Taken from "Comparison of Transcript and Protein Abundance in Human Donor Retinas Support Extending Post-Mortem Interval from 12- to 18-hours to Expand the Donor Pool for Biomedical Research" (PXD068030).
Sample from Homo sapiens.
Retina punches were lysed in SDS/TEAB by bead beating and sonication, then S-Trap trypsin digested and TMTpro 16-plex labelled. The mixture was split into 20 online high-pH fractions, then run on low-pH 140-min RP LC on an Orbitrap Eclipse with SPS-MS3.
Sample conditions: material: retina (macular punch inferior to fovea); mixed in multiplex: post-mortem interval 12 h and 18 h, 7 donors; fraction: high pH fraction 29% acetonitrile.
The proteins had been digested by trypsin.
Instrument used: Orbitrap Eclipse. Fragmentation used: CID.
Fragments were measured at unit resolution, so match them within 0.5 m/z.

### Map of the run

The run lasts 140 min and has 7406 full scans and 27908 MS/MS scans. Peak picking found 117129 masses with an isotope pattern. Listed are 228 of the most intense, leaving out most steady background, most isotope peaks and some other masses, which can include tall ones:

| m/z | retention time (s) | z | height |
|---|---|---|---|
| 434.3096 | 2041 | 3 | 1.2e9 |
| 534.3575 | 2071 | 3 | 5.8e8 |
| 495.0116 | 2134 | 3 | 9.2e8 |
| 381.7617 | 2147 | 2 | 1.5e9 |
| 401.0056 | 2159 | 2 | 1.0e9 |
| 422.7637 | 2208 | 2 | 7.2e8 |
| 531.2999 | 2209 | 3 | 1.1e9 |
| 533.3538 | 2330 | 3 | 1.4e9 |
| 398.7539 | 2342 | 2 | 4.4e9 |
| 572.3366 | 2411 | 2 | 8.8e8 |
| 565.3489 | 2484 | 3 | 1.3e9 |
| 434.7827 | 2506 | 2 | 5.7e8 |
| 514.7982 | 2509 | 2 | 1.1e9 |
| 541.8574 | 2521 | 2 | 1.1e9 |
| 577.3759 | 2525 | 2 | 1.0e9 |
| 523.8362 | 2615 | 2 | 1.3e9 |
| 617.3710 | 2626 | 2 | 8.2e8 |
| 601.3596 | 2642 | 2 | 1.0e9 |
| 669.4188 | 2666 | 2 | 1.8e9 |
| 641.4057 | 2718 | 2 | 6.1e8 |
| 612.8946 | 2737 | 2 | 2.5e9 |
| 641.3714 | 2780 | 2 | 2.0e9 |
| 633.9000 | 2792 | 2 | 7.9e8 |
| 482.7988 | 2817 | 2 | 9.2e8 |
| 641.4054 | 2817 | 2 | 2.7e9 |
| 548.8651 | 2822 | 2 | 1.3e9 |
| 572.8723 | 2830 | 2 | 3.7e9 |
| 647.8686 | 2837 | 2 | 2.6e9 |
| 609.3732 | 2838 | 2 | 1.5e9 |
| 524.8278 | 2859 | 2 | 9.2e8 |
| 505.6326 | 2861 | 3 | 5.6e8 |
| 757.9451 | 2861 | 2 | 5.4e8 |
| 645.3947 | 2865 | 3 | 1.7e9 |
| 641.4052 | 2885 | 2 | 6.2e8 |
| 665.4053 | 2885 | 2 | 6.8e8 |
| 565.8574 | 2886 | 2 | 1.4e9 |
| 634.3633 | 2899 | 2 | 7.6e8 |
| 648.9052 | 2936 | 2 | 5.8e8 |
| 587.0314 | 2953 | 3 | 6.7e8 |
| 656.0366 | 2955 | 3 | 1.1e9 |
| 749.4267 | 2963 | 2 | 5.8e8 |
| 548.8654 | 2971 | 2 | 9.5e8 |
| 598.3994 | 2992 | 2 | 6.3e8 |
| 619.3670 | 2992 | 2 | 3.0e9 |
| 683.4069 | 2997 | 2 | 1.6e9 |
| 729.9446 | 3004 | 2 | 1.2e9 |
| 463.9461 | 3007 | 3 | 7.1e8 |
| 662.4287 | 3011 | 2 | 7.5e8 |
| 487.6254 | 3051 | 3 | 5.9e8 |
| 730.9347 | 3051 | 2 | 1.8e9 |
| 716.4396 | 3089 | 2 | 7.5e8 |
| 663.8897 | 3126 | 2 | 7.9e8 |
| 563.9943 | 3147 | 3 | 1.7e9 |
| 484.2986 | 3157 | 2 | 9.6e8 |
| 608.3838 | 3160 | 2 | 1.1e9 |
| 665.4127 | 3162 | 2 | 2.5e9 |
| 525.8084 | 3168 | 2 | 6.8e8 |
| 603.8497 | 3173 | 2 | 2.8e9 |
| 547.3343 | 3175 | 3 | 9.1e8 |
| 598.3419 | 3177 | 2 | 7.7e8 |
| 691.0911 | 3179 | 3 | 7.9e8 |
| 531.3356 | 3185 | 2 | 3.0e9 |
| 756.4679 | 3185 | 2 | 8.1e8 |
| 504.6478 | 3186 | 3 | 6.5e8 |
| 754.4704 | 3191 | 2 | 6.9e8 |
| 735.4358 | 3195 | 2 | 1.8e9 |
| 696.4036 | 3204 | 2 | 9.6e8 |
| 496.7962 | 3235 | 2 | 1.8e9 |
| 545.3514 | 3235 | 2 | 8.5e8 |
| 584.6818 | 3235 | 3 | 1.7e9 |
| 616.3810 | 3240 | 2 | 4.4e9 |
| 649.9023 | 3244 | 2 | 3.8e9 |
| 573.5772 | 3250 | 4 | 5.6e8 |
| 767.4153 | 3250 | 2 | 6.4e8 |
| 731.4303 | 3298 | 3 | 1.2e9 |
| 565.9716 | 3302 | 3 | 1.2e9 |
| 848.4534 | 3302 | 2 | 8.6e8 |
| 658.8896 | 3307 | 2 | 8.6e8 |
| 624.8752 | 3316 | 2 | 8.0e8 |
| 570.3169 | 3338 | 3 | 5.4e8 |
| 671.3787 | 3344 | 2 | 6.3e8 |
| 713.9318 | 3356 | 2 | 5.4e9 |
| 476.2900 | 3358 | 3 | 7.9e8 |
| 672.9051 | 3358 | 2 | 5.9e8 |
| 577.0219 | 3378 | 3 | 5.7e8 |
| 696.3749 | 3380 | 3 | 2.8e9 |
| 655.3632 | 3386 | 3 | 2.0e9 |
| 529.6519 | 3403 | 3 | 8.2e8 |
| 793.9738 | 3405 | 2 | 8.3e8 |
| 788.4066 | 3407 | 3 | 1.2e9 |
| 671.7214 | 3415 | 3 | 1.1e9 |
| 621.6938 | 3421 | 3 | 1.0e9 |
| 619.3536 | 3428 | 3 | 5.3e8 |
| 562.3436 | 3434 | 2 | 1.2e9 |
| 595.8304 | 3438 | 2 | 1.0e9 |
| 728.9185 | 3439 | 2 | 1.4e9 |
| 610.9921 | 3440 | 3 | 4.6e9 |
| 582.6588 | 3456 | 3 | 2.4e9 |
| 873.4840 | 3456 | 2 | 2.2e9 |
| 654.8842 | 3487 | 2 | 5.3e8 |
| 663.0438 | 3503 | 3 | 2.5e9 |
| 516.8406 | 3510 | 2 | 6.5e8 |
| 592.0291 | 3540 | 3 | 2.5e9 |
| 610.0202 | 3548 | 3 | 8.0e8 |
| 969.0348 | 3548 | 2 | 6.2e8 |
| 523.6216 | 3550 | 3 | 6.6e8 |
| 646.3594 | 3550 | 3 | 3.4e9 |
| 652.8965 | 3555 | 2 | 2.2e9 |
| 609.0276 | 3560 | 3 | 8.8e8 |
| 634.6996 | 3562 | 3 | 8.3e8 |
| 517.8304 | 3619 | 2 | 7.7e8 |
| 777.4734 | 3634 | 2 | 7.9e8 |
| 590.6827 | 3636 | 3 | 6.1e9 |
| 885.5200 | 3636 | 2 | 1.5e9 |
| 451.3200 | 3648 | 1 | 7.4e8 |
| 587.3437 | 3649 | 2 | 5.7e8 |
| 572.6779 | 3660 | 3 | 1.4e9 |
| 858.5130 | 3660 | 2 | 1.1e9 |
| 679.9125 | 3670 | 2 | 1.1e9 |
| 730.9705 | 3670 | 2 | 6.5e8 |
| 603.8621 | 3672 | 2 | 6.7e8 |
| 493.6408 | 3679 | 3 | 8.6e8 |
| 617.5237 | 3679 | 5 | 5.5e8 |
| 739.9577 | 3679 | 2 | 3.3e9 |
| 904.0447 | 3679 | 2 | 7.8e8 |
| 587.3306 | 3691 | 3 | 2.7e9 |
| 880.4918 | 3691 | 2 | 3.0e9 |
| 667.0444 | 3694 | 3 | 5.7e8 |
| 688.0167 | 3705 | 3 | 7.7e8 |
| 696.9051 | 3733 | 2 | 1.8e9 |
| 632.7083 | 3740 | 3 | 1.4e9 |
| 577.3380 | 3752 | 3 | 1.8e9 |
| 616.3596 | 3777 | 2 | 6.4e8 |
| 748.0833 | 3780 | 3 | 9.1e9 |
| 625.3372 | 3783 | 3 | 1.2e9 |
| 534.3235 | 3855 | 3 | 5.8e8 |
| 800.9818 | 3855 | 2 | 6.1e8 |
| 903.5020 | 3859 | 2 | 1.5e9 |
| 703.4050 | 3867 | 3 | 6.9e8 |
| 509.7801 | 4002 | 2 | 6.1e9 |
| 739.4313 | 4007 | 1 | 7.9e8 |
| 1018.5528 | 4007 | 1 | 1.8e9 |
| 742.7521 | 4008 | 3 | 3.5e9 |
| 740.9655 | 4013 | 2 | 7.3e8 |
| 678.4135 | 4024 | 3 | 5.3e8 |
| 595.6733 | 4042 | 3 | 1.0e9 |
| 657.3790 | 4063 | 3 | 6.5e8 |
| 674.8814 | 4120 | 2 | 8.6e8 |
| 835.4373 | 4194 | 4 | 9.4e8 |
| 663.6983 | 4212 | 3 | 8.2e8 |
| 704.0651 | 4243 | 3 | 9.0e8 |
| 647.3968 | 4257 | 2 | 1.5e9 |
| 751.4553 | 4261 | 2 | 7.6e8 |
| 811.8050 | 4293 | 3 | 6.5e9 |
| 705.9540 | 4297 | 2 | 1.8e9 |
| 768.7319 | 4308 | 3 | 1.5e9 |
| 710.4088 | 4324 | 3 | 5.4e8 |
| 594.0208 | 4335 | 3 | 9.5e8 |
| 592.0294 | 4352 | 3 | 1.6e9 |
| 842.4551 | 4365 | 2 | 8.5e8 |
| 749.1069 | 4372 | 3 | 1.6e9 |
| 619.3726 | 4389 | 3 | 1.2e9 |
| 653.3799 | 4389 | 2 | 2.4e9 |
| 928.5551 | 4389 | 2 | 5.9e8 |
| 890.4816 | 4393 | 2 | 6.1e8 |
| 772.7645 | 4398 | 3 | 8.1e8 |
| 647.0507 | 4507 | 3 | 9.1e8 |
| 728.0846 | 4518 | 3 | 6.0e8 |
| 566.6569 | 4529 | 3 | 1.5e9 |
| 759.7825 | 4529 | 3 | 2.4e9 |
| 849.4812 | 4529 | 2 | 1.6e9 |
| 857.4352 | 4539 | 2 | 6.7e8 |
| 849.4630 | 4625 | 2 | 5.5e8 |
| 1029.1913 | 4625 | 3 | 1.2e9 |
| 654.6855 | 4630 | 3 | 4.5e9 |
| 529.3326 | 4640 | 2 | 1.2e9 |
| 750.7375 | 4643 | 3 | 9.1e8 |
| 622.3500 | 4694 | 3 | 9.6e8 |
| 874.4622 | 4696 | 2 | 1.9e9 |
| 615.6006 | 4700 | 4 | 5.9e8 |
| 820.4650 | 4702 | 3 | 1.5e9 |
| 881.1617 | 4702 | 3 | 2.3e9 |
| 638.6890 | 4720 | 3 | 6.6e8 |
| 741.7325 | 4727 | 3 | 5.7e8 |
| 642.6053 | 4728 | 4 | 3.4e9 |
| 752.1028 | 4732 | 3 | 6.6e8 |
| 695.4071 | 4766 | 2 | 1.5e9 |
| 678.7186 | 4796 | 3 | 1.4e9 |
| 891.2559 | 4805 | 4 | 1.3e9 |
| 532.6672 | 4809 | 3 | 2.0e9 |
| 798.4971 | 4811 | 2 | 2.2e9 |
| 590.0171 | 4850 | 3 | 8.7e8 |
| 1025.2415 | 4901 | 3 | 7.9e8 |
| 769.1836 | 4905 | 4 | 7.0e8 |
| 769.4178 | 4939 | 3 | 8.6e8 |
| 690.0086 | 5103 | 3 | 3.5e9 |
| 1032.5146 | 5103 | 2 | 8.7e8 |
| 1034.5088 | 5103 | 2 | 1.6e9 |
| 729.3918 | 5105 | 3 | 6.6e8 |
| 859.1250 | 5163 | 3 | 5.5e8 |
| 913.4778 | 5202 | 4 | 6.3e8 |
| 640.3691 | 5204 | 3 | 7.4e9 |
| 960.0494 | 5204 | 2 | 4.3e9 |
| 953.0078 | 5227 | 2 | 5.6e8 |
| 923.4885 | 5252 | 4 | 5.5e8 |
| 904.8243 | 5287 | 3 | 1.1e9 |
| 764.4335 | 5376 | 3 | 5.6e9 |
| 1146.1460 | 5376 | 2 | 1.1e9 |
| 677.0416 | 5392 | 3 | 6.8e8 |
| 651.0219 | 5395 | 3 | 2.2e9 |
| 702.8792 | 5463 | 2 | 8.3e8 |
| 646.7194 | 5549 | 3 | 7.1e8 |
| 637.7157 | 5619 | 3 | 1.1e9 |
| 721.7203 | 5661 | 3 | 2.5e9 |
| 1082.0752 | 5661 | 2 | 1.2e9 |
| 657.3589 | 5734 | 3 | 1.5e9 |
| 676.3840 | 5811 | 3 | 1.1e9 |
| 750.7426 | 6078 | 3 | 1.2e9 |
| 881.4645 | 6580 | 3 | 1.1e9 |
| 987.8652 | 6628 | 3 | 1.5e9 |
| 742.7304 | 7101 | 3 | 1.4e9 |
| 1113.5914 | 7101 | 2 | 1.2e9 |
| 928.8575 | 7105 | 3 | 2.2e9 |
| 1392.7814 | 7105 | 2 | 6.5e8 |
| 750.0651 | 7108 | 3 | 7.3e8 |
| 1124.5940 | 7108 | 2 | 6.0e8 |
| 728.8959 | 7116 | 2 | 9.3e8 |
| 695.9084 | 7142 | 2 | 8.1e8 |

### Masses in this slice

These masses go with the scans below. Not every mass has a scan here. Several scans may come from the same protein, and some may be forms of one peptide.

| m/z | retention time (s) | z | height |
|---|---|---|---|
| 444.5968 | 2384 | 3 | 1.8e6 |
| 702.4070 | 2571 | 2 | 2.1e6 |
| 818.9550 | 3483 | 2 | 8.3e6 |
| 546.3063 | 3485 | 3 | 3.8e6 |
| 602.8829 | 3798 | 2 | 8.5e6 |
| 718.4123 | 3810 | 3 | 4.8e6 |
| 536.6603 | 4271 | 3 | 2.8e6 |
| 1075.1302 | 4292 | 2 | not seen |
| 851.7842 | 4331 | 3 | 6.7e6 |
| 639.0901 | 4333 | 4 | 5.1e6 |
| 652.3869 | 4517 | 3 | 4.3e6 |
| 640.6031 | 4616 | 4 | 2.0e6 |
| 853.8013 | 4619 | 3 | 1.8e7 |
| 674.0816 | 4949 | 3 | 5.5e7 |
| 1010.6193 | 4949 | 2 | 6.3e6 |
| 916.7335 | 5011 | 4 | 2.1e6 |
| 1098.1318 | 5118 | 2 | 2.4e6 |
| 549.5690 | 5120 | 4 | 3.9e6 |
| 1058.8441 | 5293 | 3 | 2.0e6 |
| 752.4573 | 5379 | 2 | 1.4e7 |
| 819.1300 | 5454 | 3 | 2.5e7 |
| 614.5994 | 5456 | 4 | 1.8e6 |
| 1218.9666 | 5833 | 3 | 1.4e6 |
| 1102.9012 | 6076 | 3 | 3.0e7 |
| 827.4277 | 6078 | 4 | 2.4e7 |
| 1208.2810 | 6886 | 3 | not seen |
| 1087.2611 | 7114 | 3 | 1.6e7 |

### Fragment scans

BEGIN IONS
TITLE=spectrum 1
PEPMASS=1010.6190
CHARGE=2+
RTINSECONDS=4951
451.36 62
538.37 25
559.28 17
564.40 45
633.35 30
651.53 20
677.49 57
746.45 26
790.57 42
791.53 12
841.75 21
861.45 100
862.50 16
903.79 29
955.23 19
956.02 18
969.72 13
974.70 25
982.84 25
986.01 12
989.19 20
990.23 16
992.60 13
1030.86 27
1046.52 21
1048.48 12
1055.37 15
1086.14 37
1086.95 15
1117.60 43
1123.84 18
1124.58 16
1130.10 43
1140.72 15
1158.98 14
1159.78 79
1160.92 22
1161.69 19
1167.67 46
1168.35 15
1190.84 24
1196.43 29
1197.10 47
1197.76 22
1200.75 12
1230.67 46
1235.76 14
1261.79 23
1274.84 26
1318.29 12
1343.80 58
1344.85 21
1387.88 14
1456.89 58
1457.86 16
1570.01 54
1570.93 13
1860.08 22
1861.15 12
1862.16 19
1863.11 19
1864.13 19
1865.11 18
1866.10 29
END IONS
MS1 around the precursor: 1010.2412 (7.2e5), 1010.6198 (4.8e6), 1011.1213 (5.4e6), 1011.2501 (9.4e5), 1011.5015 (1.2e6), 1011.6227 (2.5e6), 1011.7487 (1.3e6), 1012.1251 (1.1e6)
Peptide: (+304.21)-AQEIDGQALLLLK(+304.21)
Posterior probability: 0.99
Source protein: Polyhomeotic-like protein 2 (PHC2, Q8IXK0) (or a close relative)
Peaks accounted for:
ion	m/z
y1	451.36
y2	564.40
b3	633.35
y3	677.49
b4	746.45
y4	790.57
y4 iso1	791.53
b5	861.45
b5 iso1	862.50
y5	903.79
y6	974.70
b7	1046.52
b8	1117.60
y8	1159.78
y8 iso1	1160.92
b9	1230.67
y9	1274.84
b10	1343.80
b10 iso1	1344.85
y10	1387.88
b11	1456.89
b11 iso1	1457.86
b12	1570.01
b12 iso1	1570.93

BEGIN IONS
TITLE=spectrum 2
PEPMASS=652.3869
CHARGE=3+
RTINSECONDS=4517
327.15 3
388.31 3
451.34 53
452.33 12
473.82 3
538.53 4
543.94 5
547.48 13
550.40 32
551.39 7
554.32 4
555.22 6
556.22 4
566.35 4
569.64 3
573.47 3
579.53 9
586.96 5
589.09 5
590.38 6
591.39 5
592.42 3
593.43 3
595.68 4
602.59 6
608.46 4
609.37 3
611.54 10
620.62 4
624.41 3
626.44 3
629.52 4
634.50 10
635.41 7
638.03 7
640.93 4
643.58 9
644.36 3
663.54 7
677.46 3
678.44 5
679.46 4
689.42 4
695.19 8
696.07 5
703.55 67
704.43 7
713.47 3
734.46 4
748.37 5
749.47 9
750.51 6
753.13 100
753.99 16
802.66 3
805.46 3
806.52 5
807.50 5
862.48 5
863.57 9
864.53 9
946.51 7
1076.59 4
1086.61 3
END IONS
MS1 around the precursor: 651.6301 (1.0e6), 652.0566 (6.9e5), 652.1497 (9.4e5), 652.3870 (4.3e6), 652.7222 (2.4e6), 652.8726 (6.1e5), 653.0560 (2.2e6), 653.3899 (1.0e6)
Peptide: (+304.21)-LAAEEQFQALVK(+304.21)
Posterior probability: 0.99
Source protein: Golgin subfamily B member 1 (GOLGB1, Q14789)
Peaks accounted for:
ion	m/z
y1	451.34
y1 iso1	452.33
b7++	547.48
y2	550.40
y2 iso1	551.39
b8++	611.54
y3	663.54
b4	689.42
b10++	703.55
b11++	753.13
y5	862.48
b6	946.51

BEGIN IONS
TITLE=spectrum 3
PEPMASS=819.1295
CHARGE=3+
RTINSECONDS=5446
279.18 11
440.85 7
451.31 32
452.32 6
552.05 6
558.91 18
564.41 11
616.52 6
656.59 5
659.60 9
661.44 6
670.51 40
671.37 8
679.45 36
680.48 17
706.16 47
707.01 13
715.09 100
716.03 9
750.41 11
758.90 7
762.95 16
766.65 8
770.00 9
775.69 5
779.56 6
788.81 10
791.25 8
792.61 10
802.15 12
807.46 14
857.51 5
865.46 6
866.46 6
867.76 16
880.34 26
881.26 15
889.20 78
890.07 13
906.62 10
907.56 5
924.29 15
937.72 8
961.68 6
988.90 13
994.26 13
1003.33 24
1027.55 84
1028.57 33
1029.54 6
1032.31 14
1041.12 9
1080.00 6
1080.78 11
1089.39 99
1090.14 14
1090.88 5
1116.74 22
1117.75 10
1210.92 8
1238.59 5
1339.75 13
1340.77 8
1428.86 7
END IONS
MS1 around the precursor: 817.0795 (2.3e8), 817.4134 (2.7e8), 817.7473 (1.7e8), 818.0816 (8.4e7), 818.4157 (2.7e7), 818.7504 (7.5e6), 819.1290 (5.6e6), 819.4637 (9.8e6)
Peptide: (+304.21)-EVFEAFPNTPINIDIK(+304.21)
Posterior probability: 0.99
Source protein: Lysophospholipase D GDPD1 (GDPD1, Q8N9F7)
Peaks accounted for:
ion	m/z
b5++	440.85
y1	451.31
y1 iso1	452.32
y7++	558.91
y2	564.41
b9++	670.51
y3	679.45
y10-H2O++	706.16
y10++	715.09
b11-H2O++	766.65
y11-H2O++	779.56
y11++	788.81
y4	792.61
b13++	889.20
y5	906.62
y5 iso1	907.56
b14-H2O++	937.72
b15-H2O++	994.26
b15++	1003.33
b6	1027.55
b6 iso1	1028.57
y7	1116.74
y7 iso1	1117.75
b8	1238.59
b9	1339.75
b9 iso1	1340.77
y10	1428.86

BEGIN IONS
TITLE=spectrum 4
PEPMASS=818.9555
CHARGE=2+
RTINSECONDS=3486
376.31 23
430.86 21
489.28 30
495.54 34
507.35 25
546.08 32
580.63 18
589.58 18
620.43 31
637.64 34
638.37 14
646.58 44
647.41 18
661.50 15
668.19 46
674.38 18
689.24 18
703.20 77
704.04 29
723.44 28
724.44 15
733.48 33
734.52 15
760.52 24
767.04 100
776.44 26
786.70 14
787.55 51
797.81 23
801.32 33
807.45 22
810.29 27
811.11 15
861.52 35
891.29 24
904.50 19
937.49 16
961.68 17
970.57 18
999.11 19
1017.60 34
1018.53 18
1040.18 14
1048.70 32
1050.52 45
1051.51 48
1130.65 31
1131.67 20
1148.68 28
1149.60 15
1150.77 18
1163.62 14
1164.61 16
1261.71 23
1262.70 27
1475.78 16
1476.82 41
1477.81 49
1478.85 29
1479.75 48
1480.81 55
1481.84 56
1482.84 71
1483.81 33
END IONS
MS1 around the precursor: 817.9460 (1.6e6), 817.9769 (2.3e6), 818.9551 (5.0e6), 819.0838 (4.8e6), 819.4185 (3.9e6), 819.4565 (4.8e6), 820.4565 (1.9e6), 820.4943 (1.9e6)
Peptide: (+304.21)-AMLLQGTESLNR
Posterior probability: 0.99
Source protein: Vesicle transport through interaction with t-SNAREs homolog 1B (VTI1B, Q9UEU0)
Peaks accounted for:
ion	m/z
b1	376.31
y4	489.28
b2	507.35
b3	620.43
b4	733.48
b4 iso1	734.52
y7	776.44
precursor-H2O++	810.29
b5	861.52
y8	904.50
y9	1017.60
y9 iso1	1018.53
y10	1130.65
b8	1148.68
b8 iso1	1149.60
y11	1261.71

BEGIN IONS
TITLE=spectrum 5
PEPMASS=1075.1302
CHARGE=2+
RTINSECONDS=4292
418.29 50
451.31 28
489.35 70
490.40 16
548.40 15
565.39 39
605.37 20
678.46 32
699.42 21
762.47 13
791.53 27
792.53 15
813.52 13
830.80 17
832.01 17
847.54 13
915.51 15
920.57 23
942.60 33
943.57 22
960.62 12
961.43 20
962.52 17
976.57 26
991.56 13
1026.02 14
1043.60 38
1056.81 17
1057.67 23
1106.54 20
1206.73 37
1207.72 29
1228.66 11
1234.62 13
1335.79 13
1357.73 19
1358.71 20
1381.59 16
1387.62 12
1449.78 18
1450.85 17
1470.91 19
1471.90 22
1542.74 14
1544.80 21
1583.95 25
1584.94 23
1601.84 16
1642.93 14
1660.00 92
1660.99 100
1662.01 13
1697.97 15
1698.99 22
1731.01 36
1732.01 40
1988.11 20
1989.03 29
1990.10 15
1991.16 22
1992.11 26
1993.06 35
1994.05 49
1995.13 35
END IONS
Peptide: (+304.21)-LAPLNEGGTAELLNK(+304.21) picked at isotope +1
Posterior probability: 0.99
Source protein: Leucine zipper transcription factor-like protein 1 (LZTFL1, Q9NQ48)
Peaks accounted for:
ion	m/z
b1	418.29
y1	451.31
b2	489.35
b2 iso1	490.40
y2-NH3	548.40
y2	565.39
y3	678.46
b4	699.42
y4	791.53
y4 iso1	792.53
b5	813.52
y5	920.57
b6	942.60
b6 iso1	943.57
y6	991.56
y9	1206.73
y9 iso1	1207.72
b10	1228.66
y10	1335.79
b11	1357.73
b11 iso1	1358.71
y11	1449.78
y11 iso1	1450.85
b12	1470.91
b12 iso1	1471.90
y12-H2O	1544.80
b13	1583.95
b13 iso1	1584.94
y13-NH3	1642.93
y13	1660.00
y13 iso1	1660.99
b14	1697.97
y14	1731.01
y14 iso1	1732.01

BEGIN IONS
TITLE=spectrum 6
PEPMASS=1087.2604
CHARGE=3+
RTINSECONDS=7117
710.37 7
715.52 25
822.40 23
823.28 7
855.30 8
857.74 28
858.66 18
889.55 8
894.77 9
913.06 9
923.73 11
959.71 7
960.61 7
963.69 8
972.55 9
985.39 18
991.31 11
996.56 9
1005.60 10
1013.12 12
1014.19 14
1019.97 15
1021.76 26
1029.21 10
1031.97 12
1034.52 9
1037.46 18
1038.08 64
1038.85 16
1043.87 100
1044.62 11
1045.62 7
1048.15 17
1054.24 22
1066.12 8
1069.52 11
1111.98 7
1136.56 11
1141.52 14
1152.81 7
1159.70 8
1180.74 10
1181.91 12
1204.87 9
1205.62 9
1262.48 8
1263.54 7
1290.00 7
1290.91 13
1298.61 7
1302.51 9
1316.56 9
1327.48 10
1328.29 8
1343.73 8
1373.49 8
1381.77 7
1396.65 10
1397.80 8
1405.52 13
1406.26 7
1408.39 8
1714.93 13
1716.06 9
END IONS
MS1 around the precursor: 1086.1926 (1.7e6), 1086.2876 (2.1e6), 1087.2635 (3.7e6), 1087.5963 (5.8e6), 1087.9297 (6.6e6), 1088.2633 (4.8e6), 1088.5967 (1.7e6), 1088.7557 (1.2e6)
Peptide: (+304.21)-SENVQDLLLLDVAPLSLGLETAGGVM(+15.99)TAL
Posterior probability: 0.60
Close rivals: other, 0.40
Source protein: Heat shock 70 kDa protein 1A (HSPA1A, P0DMV8), if the peptide is right
Peaks accounted for:
ion	m/z
b6-NH3	960.61
b28+++	1043.87
b17-H2O++	1054.24
b22-H2O++	1290.00
b9	1316.56
b23++	1327.48
b25++	1405.52
b13	1714.93

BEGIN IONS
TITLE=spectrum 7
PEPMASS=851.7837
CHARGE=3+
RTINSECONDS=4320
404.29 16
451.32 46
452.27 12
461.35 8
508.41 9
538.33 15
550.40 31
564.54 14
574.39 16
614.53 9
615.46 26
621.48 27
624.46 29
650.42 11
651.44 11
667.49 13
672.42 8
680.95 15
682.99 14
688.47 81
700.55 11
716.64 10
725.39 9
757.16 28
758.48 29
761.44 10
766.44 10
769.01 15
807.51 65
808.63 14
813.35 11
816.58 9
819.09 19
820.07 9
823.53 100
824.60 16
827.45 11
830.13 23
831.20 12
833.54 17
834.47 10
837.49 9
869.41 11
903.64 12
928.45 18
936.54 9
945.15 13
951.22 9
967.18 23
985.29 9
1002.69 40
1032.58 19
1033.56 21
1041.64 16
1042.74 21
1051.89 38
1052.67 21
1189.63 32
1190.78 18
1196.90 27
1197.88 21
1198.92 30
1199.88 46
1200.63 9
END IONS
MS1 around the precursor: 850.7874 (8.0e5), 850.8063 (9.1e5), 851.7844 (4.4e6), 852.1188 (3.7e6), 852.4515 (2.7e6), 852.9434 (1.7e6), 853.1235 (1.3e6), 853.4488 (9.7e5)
Peptide: (+304.21)-GGAGENLENTMAAFQHAVK(+304.21)
Posterior probability: 0.90
Source protein: Lysophospholipase D GDPD1 (GDPD1, Q8N9F7)
Peaks accounted for:
ion	m/z
y1	451.32
y1 iso1	452.27
y2	550.40
b10-H2O++	615.46
y3	621.48
b10++	624.46
b11-H2O++	680.95
b12++	725.39
y4	758.48
b16++	967.18
b17++	1002.69
b8 or y16++	1032.58
y6	1033.56
b18++	1051.89

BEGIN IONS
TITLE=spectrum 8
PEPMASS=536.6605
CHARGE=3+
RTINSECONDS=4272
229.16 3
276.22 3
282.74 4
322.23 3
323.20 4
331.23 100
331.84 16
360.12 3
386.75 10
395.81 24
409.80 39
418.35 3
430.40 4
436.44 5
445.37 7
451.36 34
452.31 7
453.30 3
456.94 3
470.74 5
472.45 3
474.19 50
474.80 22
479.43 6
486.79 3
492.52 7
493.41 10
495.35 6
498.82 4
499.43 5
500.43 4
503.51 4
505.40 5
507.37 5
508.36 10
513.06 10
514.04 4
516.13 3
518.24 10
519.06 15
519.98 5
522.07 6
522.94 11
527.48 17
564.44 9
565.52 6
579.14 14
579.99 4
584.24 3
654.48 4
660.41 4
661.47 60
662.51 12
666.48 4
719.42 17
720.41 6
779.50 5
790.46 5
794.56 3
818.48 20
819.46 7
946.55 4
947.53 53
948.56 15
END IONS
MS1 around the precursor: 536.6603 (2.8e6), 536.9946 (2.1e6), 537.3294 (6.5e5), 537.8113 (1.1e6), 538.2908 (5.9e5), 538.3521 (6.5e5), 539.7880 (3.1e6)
Peptide: (+304.21)-WEVVEPLK(+304.21)
Posterior probability: 0.99
Source protein: PX domain-containing protein kinase-like protein (PXK, Q7Z7A4)
Peaks accounted for:
ion	m/z
y2++	282.74
y3++	331.23
y4-H2O++	386.75
y4++	395.81
b4++	409.80
y5++	445.37
y1	451.36
y1 iso1	452.31
b5++	474.19
b6++	522.94
y2	564.44
b7++	579.14
y3	661.47
y3 iso1	662.51
b3	719.42
b3 iso1	720.41
y4	790.46
b4	818.48
b4 iso1	819.46
b5	947.53
b5 iso1	948.56

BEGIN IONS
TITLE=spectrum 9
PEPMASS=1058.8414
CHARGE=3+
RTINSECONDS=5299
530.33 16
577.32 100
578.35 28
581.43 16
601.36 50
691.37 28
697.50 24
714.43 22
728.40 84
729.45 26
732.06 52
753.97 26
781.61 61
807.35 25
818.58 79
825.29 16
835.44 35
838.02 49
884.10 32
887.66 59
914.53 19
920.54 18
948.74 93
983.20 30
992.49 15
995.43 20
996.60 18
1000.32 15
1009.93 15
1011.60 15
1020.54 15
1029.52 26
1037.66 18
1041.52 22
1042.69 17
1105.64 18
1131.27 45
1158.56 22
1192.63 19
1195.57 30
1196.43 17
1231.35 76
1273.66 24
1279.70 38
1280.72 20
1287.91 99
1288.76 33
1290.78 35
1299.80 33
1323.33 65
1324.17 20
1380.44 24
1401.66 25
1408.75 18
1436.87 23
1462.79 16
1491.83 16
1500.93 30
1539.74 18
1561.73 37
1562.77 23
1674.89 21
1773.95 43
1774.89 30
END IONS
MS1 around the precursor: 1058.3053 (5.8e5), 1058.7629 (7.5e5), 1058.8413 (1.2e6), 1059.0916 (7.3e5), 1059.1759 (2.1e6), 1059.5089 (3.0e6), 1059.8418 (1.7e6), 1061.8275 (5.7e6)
Peptide: (+304.21)-YLFPGEC(+57.02)QYVLVQDYC(+57.02)GSNPGTFR
Posterior probability: 0.99
Source protein: von Willebrand factor (VWF, P04275)
Peaks accounted for:
ion	m/z
y5	577.32
y5 iso1	578.35
b2	581.43
y6	691.37
b3	728.40
b3 iso1	729.45
b9++	732.06
b10++	781.61
y14++	807.35
y8	835.44
b12++	887.66
y9	995.43
b14-H2O++	1000.32
b6	1011.60
y10	1158.56
y11	1273.66
b19-H2O++	1290.78
b19++ or b8	1299.80
y12	1401.66
b9	1462.79
b23-H2O++	1491.83
b23++ or y13	1500.93
b10	1561.73
b10 iso1	1562.77
b11	1674.89
b12	1773.95
b12 iso1	1774.89

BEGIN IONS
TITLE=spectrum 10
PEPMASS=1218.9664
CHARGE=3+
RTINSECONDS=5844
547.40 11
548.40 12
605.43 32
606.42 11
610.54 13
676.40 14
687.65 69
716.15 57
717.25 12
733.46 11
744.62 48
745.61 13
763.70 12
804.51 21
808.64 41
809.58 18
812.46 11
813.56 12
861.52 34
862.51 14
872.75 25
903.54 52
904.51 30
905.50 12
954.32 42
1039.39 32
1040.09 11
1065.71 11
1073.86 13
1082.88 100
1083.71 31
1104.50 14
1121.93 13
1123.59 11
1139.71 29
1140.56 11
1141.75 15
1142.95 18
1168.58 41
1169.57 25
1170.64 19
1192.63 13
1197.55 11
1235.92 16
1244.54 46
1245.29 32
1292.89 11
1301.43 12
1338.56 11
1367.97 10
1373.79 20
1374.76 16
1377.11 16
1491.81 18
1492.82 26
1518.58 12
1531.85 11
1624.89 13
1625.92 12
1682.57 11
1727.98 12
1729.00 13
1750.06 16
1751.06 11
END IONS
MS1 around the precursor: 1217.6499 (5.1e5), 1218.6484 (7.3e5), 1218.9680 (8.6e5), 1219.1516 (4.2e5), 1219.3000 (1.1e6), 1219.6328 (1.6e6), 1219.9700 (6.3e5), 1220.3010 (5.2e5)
Peptide: (+304.21)-ELEQVC(+47.98)NPIISGLYQGAGGPGPGGFGAQGPK(+304.21)
Posterior probability: 0.85
Close rivals: other, 0.15
Source protein: Heat shock 70 kDa protein 1A (HSPA1A, P0DMV8)
Peaks accounted for:
ion	m/z
b2	547.40
y2	548.40
y3	605.43
y3 iso1	606.42
y10++	610.54
b3	676.40
y12++	687.65
y13++	716.15
y4	733.46
y14++	744.62
y5 or b4	804.51
y16++	808.64
y6	861.52
y6 iso1	862.51
y17++	872.75
b5	903.54
b5 iso1	904.51
y18++	954.32
y20++	1039.39
b16-H2O++	1040.09
y8	1065.71
y21++	1082.88
b19++	1141.75
b7	1168.58
b7 iso1	1169.57
y24++	1244.54
y25++	1301.43
y12	1373.79
y12 iso1	1374.76
y26++	1377.11
b10	1491.81

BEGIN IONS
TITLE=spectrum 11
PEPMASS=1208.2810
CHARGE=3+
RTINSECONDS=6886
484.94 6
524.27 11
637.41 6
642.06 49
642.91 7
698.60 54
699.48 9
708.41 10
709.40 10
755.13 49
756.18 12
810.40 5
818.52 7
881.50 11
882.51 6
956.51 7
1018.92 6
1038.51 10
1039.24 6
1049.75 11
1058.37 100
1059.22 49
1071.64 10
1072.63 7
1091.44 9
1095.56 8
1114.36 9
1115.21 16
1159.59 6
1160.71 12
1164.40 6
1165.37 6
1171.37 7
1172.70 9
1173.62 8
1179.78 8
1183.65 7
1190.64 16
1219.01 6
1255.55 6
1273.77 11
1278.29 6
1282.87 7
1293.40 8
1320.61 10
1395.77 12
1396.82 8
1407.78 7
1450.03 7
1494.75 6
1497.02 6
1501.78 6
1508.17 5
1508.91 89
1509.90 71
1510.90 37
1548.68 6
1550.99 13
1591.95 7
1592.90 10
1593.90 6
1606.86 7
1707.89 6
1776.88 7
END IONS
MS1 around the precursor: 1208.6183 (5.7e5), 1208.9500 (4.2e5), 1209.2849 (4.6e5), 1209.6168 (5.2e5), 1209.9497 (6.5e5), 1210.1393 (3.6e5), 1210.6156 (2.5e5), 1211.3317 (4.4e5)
Peptide: (+304.21)-VSM(+15.99)ATASSQVLIPEINLNDTFDTFALDFSR
Posterior probability: 0.90
Source protein: E3 ubiquitin-protein ligase Midline-1 (MID1, O15344)
Peaks accounted for:
ion	m/z
y4	524.27
y5	637.41
b10++	642.06
b11++	698.60
y6	708.41
b12++	755.13
b5	810.40
b6	881.50
b6 iso1	882.51
y8	956.51
b17++ or b8-NH3	1038.51
y18++	1058.37
y9	1071.64
y9 iso1	1072.63
b18++	1095.56
y19++	1114.36
y20++	1171.37
b9	1183.65
b11	1395.77
b11 iso1	1396.82
b12	1508.91
b12 iso1	1509.90
y13	1548.68

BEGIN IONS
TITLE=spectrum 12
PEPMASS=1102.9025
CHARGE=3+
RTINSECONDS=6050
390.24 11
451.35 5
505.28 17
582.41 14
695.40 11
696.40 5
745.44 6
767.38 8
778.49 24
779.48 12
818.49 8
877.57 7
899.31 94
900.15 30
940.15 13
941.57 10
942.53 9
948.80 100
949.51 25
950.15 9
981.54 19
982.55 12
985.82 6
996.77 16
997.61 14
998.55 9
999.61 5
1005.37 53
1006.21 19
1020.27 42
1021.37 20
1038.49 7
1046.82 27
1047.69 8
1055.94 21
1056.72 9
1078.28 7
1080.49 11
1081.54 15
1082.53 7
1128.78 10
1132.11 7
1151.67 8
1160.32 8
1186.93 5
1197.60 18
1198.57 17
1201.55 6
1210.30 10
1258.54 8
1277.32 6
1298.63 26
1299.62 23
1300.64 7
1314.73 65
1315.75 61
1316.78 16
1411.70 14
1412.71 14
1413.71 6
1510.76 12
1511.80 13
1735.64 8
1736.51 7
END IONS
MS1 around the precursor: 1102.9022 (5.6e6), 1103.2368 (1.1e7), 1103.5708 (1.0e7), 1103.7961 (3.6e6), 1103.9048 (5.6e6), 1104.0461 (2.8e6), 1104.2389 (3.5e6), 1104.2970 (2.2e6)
Peptide: (+304.21)-EIAEAYLGYPVTNAVITVPAYFN(+0.98)DSQR
Posterior probability: 0.85
Close rivals: other, 0.15
Source protein: Heat shock 70 kDa protein 1A (HSPA1A, P0DMV8)
Peaks accounted for:
ion	m/z
y3	390.24
y4	505.28
y6	767.38
b5	818.49
y16++ or b14++	899.31
y17++ or b15++	948.80
b6	981.54
b6 iso1	982.55
b16++	1005.37
b17-H2O++	1046.82
b17++	1055.94
y9-H2O	1080.49
y9-NH3	1081.54
y9-NH3 iso1	1082.53
b8	1151.67
y10	1197.60
y10 iso1	1198.57
y11	1298.63
y11 iso1	1299.62
b9	1314.73
b9 iso1	1315.75
y12	1411.70
y12 iso1	1412.71
y13 or b11	1510.76

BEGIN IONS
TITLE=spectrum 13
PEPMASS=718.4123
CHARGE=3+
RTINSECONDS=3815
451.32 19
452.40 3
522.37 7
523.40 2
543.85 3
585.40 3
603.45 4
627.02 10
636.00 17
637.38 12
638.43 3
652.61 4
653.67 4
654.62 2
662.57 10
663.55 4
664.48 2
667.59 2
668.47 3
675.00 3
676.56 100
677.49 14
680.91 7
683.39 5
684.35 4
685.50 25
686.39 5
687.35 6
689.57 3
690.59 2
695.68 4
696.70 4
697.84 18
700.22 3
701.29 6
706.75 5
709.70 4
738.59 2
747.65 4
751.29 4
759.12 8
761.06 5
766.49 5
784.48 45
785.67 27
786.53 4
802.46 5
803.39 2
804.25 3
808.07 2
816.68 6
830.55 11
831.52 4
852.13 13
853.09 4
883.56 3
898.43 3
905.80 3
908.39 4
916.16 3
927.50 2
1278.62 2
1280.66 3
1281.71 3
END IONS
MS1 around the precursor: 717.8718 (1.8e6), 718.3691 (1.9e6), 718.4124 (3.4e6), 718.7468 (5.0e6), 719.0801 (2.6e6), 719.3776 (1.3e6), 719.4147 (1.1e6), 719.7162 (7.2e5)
Peptide: (+304.21)-QVALNPQNTVFDAK(+304.21)
Posterior probability: 0.99
Source protein: Heat shock 70 kDa protein 1A (HSPA1A, P0DMV8)
Peaks accounted for:
ion	m/z
y1	451.32
y1 iso1	452.40
y2	522.37
y2 iso1	523.40
b3	603.45
b9-H2O++	627.02
b9++	636.00
y3	637.38
y3 iso1	638.43
y9++	662.57
b10-H2O++	676.56
b10++	685.50
b11++	759.12
y4-H2O	766.49
y4	784.48
y4 iso1	785.67
b5	830.55
b5 iso1	831.52
b13++ or y13-H2O++	852.13
y5	883.56
b6	927.50

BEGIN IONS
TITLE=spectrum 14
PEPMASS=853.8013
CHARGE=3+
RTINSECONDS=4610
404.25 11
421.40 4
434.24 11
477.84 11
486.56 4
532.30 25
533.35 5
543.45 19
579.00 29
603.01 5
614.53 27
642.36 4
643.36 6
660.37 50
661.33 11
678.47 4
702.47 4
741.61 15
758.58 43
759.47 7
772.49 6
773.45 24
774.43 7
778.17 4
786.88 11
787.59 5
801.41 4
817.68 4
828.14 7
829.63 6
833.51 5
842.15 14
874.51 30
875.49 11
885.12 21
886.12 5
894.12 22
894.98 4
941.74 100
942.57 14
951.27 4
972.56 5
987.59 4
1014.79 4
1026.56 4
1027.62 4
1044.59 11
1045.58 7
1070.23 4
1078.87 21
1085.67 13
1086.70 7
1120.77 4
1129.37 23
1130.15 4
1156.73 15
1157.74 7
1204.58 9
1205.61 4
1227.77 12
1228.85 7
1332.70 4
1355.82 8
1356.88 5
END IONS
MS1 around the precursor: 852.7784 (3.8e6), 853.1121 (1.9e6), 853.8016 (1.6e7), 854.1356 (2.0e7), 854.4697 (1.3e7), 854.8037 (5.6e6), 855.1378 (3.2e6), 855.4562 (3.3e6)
Peptide: (+304.21)-EPQLSLLAAQC(+57.02)GLTLQQTQR
Posterior probability: 0.99
Source protein: Ceramide synthase 4 (CERS4, Q9HA82)
Peaks accounted for:
ion	m/z
y3	404.25
b1	434.24
y4	532.30
y4 iso1	533.35
b7++	543.45
b8++	579.00
y10++	603.01
b9++	614.53
y5-NH3	643.36
y5	660.37
y5 iso1	661.33
b10++	678.47
y12++	702.47
b11++	758.58
b4	772.49
y6	773.45
y6 iso1	774.43
b12++	786.88
y15-H2O++	842.15
y7	874.51
y7 iso1	875.49
b14-H2O++	885.12
b14++	894.12
b15-H2O++	941.74
y17++	951.27
b6	972.56
y8	987.59
y9-H2O	1026.56
y9-NH3	1027.62
y9	1044.59
y9 iso1	1045.58
b17++	1078.87
b7	1085.67
b7 iso1	1086.70
b18++	1129.37
b8	1156.73
b8 iso1	1157.74
y10	1204.58
y10 iso1	1205.61
b9	1227.77
b9 iso1	1228.85
y11	1332.70
b10	1355.82
b10 iso1	1356.88

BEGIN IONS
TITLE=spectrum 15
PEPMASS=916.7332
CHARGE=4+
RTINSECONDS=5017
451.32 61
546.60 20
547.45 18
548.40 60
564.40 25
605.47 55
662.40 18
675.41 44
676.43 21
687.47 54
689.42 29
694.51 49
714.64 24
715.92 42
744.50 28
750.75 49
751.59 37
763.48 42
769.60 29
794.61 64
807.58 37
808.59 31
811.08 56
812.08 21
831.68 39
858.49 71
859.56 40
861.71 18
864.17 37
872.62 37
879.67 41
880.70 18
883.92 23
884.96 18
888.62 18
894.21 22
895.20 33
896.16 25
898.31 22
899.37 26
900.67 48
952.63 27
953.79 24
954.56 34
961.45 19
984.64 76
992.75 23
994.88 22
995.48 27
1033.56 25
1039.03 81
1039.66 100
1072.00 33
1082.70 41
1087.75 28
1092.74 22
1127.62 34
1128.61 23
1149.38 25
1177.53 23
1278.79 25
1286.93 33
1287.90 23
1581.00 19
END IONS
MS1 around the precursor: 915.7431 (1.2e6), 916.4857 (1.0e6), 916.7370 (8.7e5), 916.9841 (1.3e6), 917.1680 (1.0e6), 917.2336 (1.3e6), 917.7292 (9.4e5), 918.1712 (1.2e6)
Against scan 10, this peptide measures about 9.03 Da heavier. The peaks in common include scan 10's y3, y6, y12++, y13++, y14++, y17++, y20++ and y21++. Moved by the same mass: that scan's b7 to 1177.53.
Peptide: (+304.21)-ELEQVC(+57.02)NPIISGLYQGAGGPGPGGFGAQGPK(+304.21)
Posterior probability: 0.99
Source protein: Heat shock 70 kDa protein 1A (HSPA1A, P0DMV8)
Peaks accounted for:
ion	m/z
y1	451.32
y2	548.40
y3	605.47
y12++	687.47
y13++	715.92
y14++	744.50
y6	861.71
y17++	872.62
y20++	1039.03
y21++	1082.70
b7	1177.53

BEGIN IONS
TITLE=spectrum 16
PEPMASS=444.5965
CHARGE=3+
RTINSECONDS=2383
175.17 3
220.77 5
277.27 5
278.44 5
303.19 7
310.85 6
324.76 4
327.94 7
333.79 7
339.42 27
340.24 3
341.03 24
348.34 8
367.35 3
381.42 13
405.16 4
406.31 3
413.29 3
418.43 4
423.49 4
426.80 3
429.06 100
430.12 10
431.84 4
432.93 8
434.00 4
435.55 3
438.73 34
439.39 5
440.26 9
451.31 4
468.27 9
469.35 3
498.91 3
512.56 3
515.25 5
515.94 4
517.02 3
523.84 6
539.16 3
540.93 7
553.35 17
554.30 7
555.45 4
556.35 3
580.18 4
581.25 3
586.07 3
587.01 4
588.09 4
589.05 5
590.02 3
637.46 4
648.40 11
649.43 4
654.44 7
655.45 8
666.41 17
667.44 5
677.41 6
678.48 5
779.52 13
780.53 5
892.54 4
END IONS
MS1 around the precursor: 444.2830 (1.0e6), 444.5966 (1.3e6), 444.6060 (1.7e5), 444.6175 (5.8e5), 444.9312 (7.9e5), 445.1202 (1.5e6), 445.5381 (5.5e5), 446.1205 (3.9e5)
Peptide: (+304.21)-YPTLLHQR
Posterior probability: 0.99
Source protein: Lysophospholipase D GDPD1 (GDPD1, Q8N9F7)
Peaks accounted for:
ion	m/z
y1	175.17
y4++	277.27
y2	303.19
b4-H2O++	381.42
y7++	432.93
precursor-H2O+++	438.73
y3	440.26
b1	468.27
b1 iso1	469.35
y4	553.35
y4 iso1	554.30
b3-H2O	648.40
b3 or y5	666.41
b4	779.52
b4 iso1	780.53
b5	892.54

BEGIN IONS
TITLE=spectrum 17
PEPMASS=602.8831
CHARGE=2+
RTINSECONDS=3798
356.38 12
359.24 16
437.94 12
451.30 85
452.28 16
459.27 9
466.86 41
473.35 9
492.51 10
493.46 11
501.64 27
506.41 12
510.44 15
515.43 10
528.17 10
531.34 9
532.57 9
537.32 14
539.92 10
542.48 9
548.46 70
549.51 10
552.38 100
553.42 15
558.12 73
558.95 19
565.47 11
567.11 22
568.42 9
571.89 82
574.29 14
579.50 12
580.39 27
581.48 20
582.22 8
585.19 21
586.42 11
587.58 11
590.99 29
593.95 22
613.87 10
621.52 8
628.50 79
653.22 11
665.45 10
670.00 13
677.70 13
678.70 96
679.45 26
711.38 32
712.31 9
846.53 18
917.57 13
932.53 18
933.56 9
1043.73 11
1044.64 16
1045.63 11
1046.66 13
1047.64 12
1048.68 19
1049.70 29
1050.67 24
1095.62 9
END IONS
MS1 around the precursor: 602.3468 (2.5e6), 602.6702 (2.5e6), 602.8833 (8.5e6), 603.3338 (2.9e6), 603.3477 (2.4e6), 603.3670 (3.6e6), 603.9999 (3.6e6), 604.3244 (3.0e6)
Peptide: not identified

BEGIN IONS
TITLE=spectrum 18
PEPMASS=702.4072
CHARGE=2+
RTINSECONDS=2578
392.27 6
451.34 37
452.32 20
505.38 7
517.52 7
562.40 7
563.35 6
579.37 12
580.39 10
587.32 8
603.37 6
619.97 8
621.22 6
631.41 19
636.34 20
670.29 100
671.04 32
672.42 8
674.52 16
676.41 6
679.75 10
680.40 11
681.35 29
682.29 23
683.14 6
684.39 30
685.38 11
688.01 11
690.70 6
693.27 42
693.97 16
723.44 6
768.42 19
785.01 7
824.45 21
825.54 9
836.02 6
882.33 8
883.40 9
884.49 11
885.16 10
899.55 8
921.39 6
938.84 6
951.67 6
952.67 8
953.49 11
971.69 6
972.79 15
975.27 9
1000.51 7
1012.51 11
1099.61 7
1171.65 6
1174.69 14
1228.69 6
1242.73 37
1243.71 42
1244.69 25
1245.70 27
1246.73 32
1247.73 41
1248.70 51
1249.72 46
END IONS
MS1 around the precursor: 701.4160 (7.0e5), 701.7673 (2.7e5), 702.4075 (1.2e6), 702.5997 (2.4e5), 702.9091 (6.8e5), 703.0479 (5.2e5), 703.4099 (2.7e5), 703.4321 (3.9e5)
Peptide: (+304.21)-SLMSTEK(+304.21)
Posterior probability: 0.99
Source protein: Solute carrier family 12 member 7 (SLC12A7, Q9Y666)
Peaks accounted for:
ion	m/z
b1	392.27
y1	451.34
b2	505.38
y2-H2O	562.40
y2	580.39
b3	636.34
y3	681.35
precursor-H2O++	693.27
b4	723.44
y4	768.42
b5	824.45
b5 iso1	825.54
y5	899.55
b6	953.49
y6	1012.51

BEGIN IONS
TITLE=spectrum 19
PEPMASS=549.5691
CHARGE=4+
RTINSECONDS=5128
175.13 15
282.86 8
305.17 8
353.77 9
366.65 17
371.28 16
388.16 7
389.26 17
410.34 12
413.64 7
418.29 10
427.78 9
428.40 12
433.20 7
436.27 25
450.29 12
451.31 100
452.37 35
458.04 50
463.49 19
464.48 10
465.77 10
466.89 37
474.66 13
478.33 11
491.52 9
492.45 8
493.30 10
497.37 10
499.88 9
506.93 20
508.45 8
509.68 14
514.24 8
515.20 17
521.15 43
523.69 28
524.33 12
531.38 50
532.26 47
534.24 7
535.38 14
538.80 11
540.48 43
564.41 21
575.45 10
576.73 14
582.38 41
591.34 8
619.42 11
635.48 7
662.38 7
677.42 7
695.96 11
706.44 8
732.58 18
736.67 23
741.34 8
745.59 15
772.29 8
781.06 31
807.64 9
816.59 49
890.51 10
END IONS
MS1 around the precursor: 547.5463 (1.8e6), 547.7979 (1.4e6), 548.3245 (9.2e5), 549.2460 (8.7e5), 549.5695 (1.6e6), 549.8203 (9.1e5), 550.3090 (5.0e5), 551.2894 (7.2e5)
Peptide: (+304.21)-AQDLSNLENTVAALK(+304.21)
Posterior probability: 0.90
Source protein: Leucine zipper transcription factor-like protein 1 (LZTFL1, Q9NQ48)
Peaks accounted for:
ion	m/z
y2++	282.86
y4++	353.77
y1-H2O	433.20
y1	451.31
y1 iso1	452.37
y2	564.41
y8++	575.45
a3	591.34
b3	619.42
y3	635.48
b10++	695.96
y4	706.44
y11++ or b4	732.58
b11++	745.59
b12++	781.06
b13-H2O++	807.64
b13++	816.59

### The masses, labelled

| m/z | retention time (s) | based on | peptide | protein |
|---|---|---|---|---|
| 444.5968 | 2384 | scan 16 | (+304.21)-YPTLLHQR | GDPD1 |
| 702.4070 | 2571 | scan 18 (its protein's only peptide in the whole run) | (+304.21)-SLMSTEK(+304.21) | SLC12A7 (rests on one peptide) |
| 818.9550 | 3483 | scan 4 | (+304.21)-AMLLQGTESLNR | VTI1B |
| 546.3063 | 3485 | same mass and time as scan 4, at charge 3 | (+304.21)-AMLLQGTESLNR | VTI1B |
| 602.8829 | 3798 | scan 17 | unlabelled | - |
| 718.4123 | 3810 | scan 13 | (+304.21)-QVALNPQNTVFDAK(+304.21) | HSPA1A |
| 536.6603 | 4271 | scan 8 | (+304.21)-WEVVEPLK(+304.21) | PXK |
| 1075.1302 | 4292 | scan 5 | (+304.21)-LAPLNEGGTAELLNK(+304.21) picked at isotope +1 | LZTFL1 |
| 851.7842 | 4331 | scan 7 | (+304.21)-GGAGENLENTMAAFQHAVK(+304.21) | GDPD1 |
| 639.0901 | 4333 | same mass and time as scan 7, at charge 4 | (+304.21)-GGAGENLENTMAAFQHAVK(+304.21) | GDPD1 |
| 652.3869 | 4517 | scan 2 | (+304.21)-LAAEEQFQALVK(+304.21) | GOLGB1 |
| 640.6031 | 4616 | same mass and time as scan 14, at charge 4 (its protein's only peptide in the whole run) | (+304.21)-EPQLSLLAAQC(+57.02)GLTLQQTQR | CERS4 (rests on one peptide) |
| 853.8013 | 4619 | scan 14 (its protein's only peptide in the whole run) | (+304.21)-EPQLSLLAAQC(+57.02)GLTLQQTQR | CERS4 (rests on one peptide) |
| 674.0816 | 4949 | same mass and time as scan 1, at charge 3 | (+304.21)-AQEIDGQALLLLK(+304.21) | PHC2 (or a close relative) |
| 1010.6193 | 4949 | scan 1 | (+304.21)-AQEIDGQALLLLK(+304.21) | PHC2 (or a close relative) |
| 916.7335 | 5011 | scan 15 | (+304.21)-ELEQVC(+57.02)NPIISGLYQGAGGPGPGGFGAQGPK(+304.21) | HSPA1A |
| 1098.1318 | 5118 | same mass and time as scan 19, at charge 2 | (+304.21)-AQDLSNLENTVAALK(+304.21) | LZTFL1 |
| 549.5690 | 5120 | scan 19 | (+304.21)-AQDLSNLENTVAALK(+304.21) | LZTFL1 |
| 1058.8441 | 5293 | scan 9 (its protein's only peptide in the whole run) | (+304.21)-YLFPGEC(+57.02)QYVLVQDYC(+57.02)GSNPGTFR | VWF (rests on one peptide) |
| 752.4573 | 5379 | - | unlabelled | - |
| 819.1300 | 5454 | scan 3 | (+304.21)-EVFEAFPNTPINIDIK(+304.21) | GDPD1 |
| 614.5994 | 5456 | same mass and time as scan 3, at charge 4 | (+304.21)-EVFEAFPNTPINIDIK(+304.21) | GDPD1 |
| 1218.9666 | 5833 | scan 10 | (+304.21)-ELEQVC(+47.98)NPIISGLYQGAGGPGPGGFGAQGPK(+304.21) | HSPA1A |
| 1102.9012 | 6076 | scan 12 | (+304.21)-EIAEAYLGYPVTNAVITVPAYFN(+0.98)DSQR | HSPA1A |
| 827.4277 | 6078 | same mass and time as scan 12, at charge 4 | (+304.21)-EIAEAYLGYPVTNAVITVPAYFN(+0.98)DSQR | HSPA1A |
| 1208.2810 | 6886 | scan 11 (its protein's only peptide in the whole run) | (+304.21)-VSM(+15.99)ATASSQVLIPEINLNDTFDTFALDFSR | MID1 (rests on one peptide) |
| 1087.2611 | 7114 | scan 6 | (+304.21)-SENVQDLLLLDVAPLSLGLETAGGVM(+15.99)TAL (uncertain) | HSPA1A, if the peptide is right |

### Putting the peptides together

- Scans 3, 7 and 16: 3 peptides of Lysophospholipase D GDPD1 (GDPD1, Q8N9F7). These scans cover residues 26-33, 47-65 and 138-153 of its 314 residues.
- Scans 5 and 19: 2 peptides of Leucine zipper transcription factor-like protein 1 (LZTFL1, Q9NQ48). These scans cover residues 138-152 and 205-219 of its 299 residues.
- Scans 10, 12, 13 and 15: 3 peptides of Heat shock 70 kDa protein 1A (HSPA1A, P0DMV8). These scans cover residues 58-71, 129-155 and 598-628 of its 641 residues. Scan 6 may belong here too.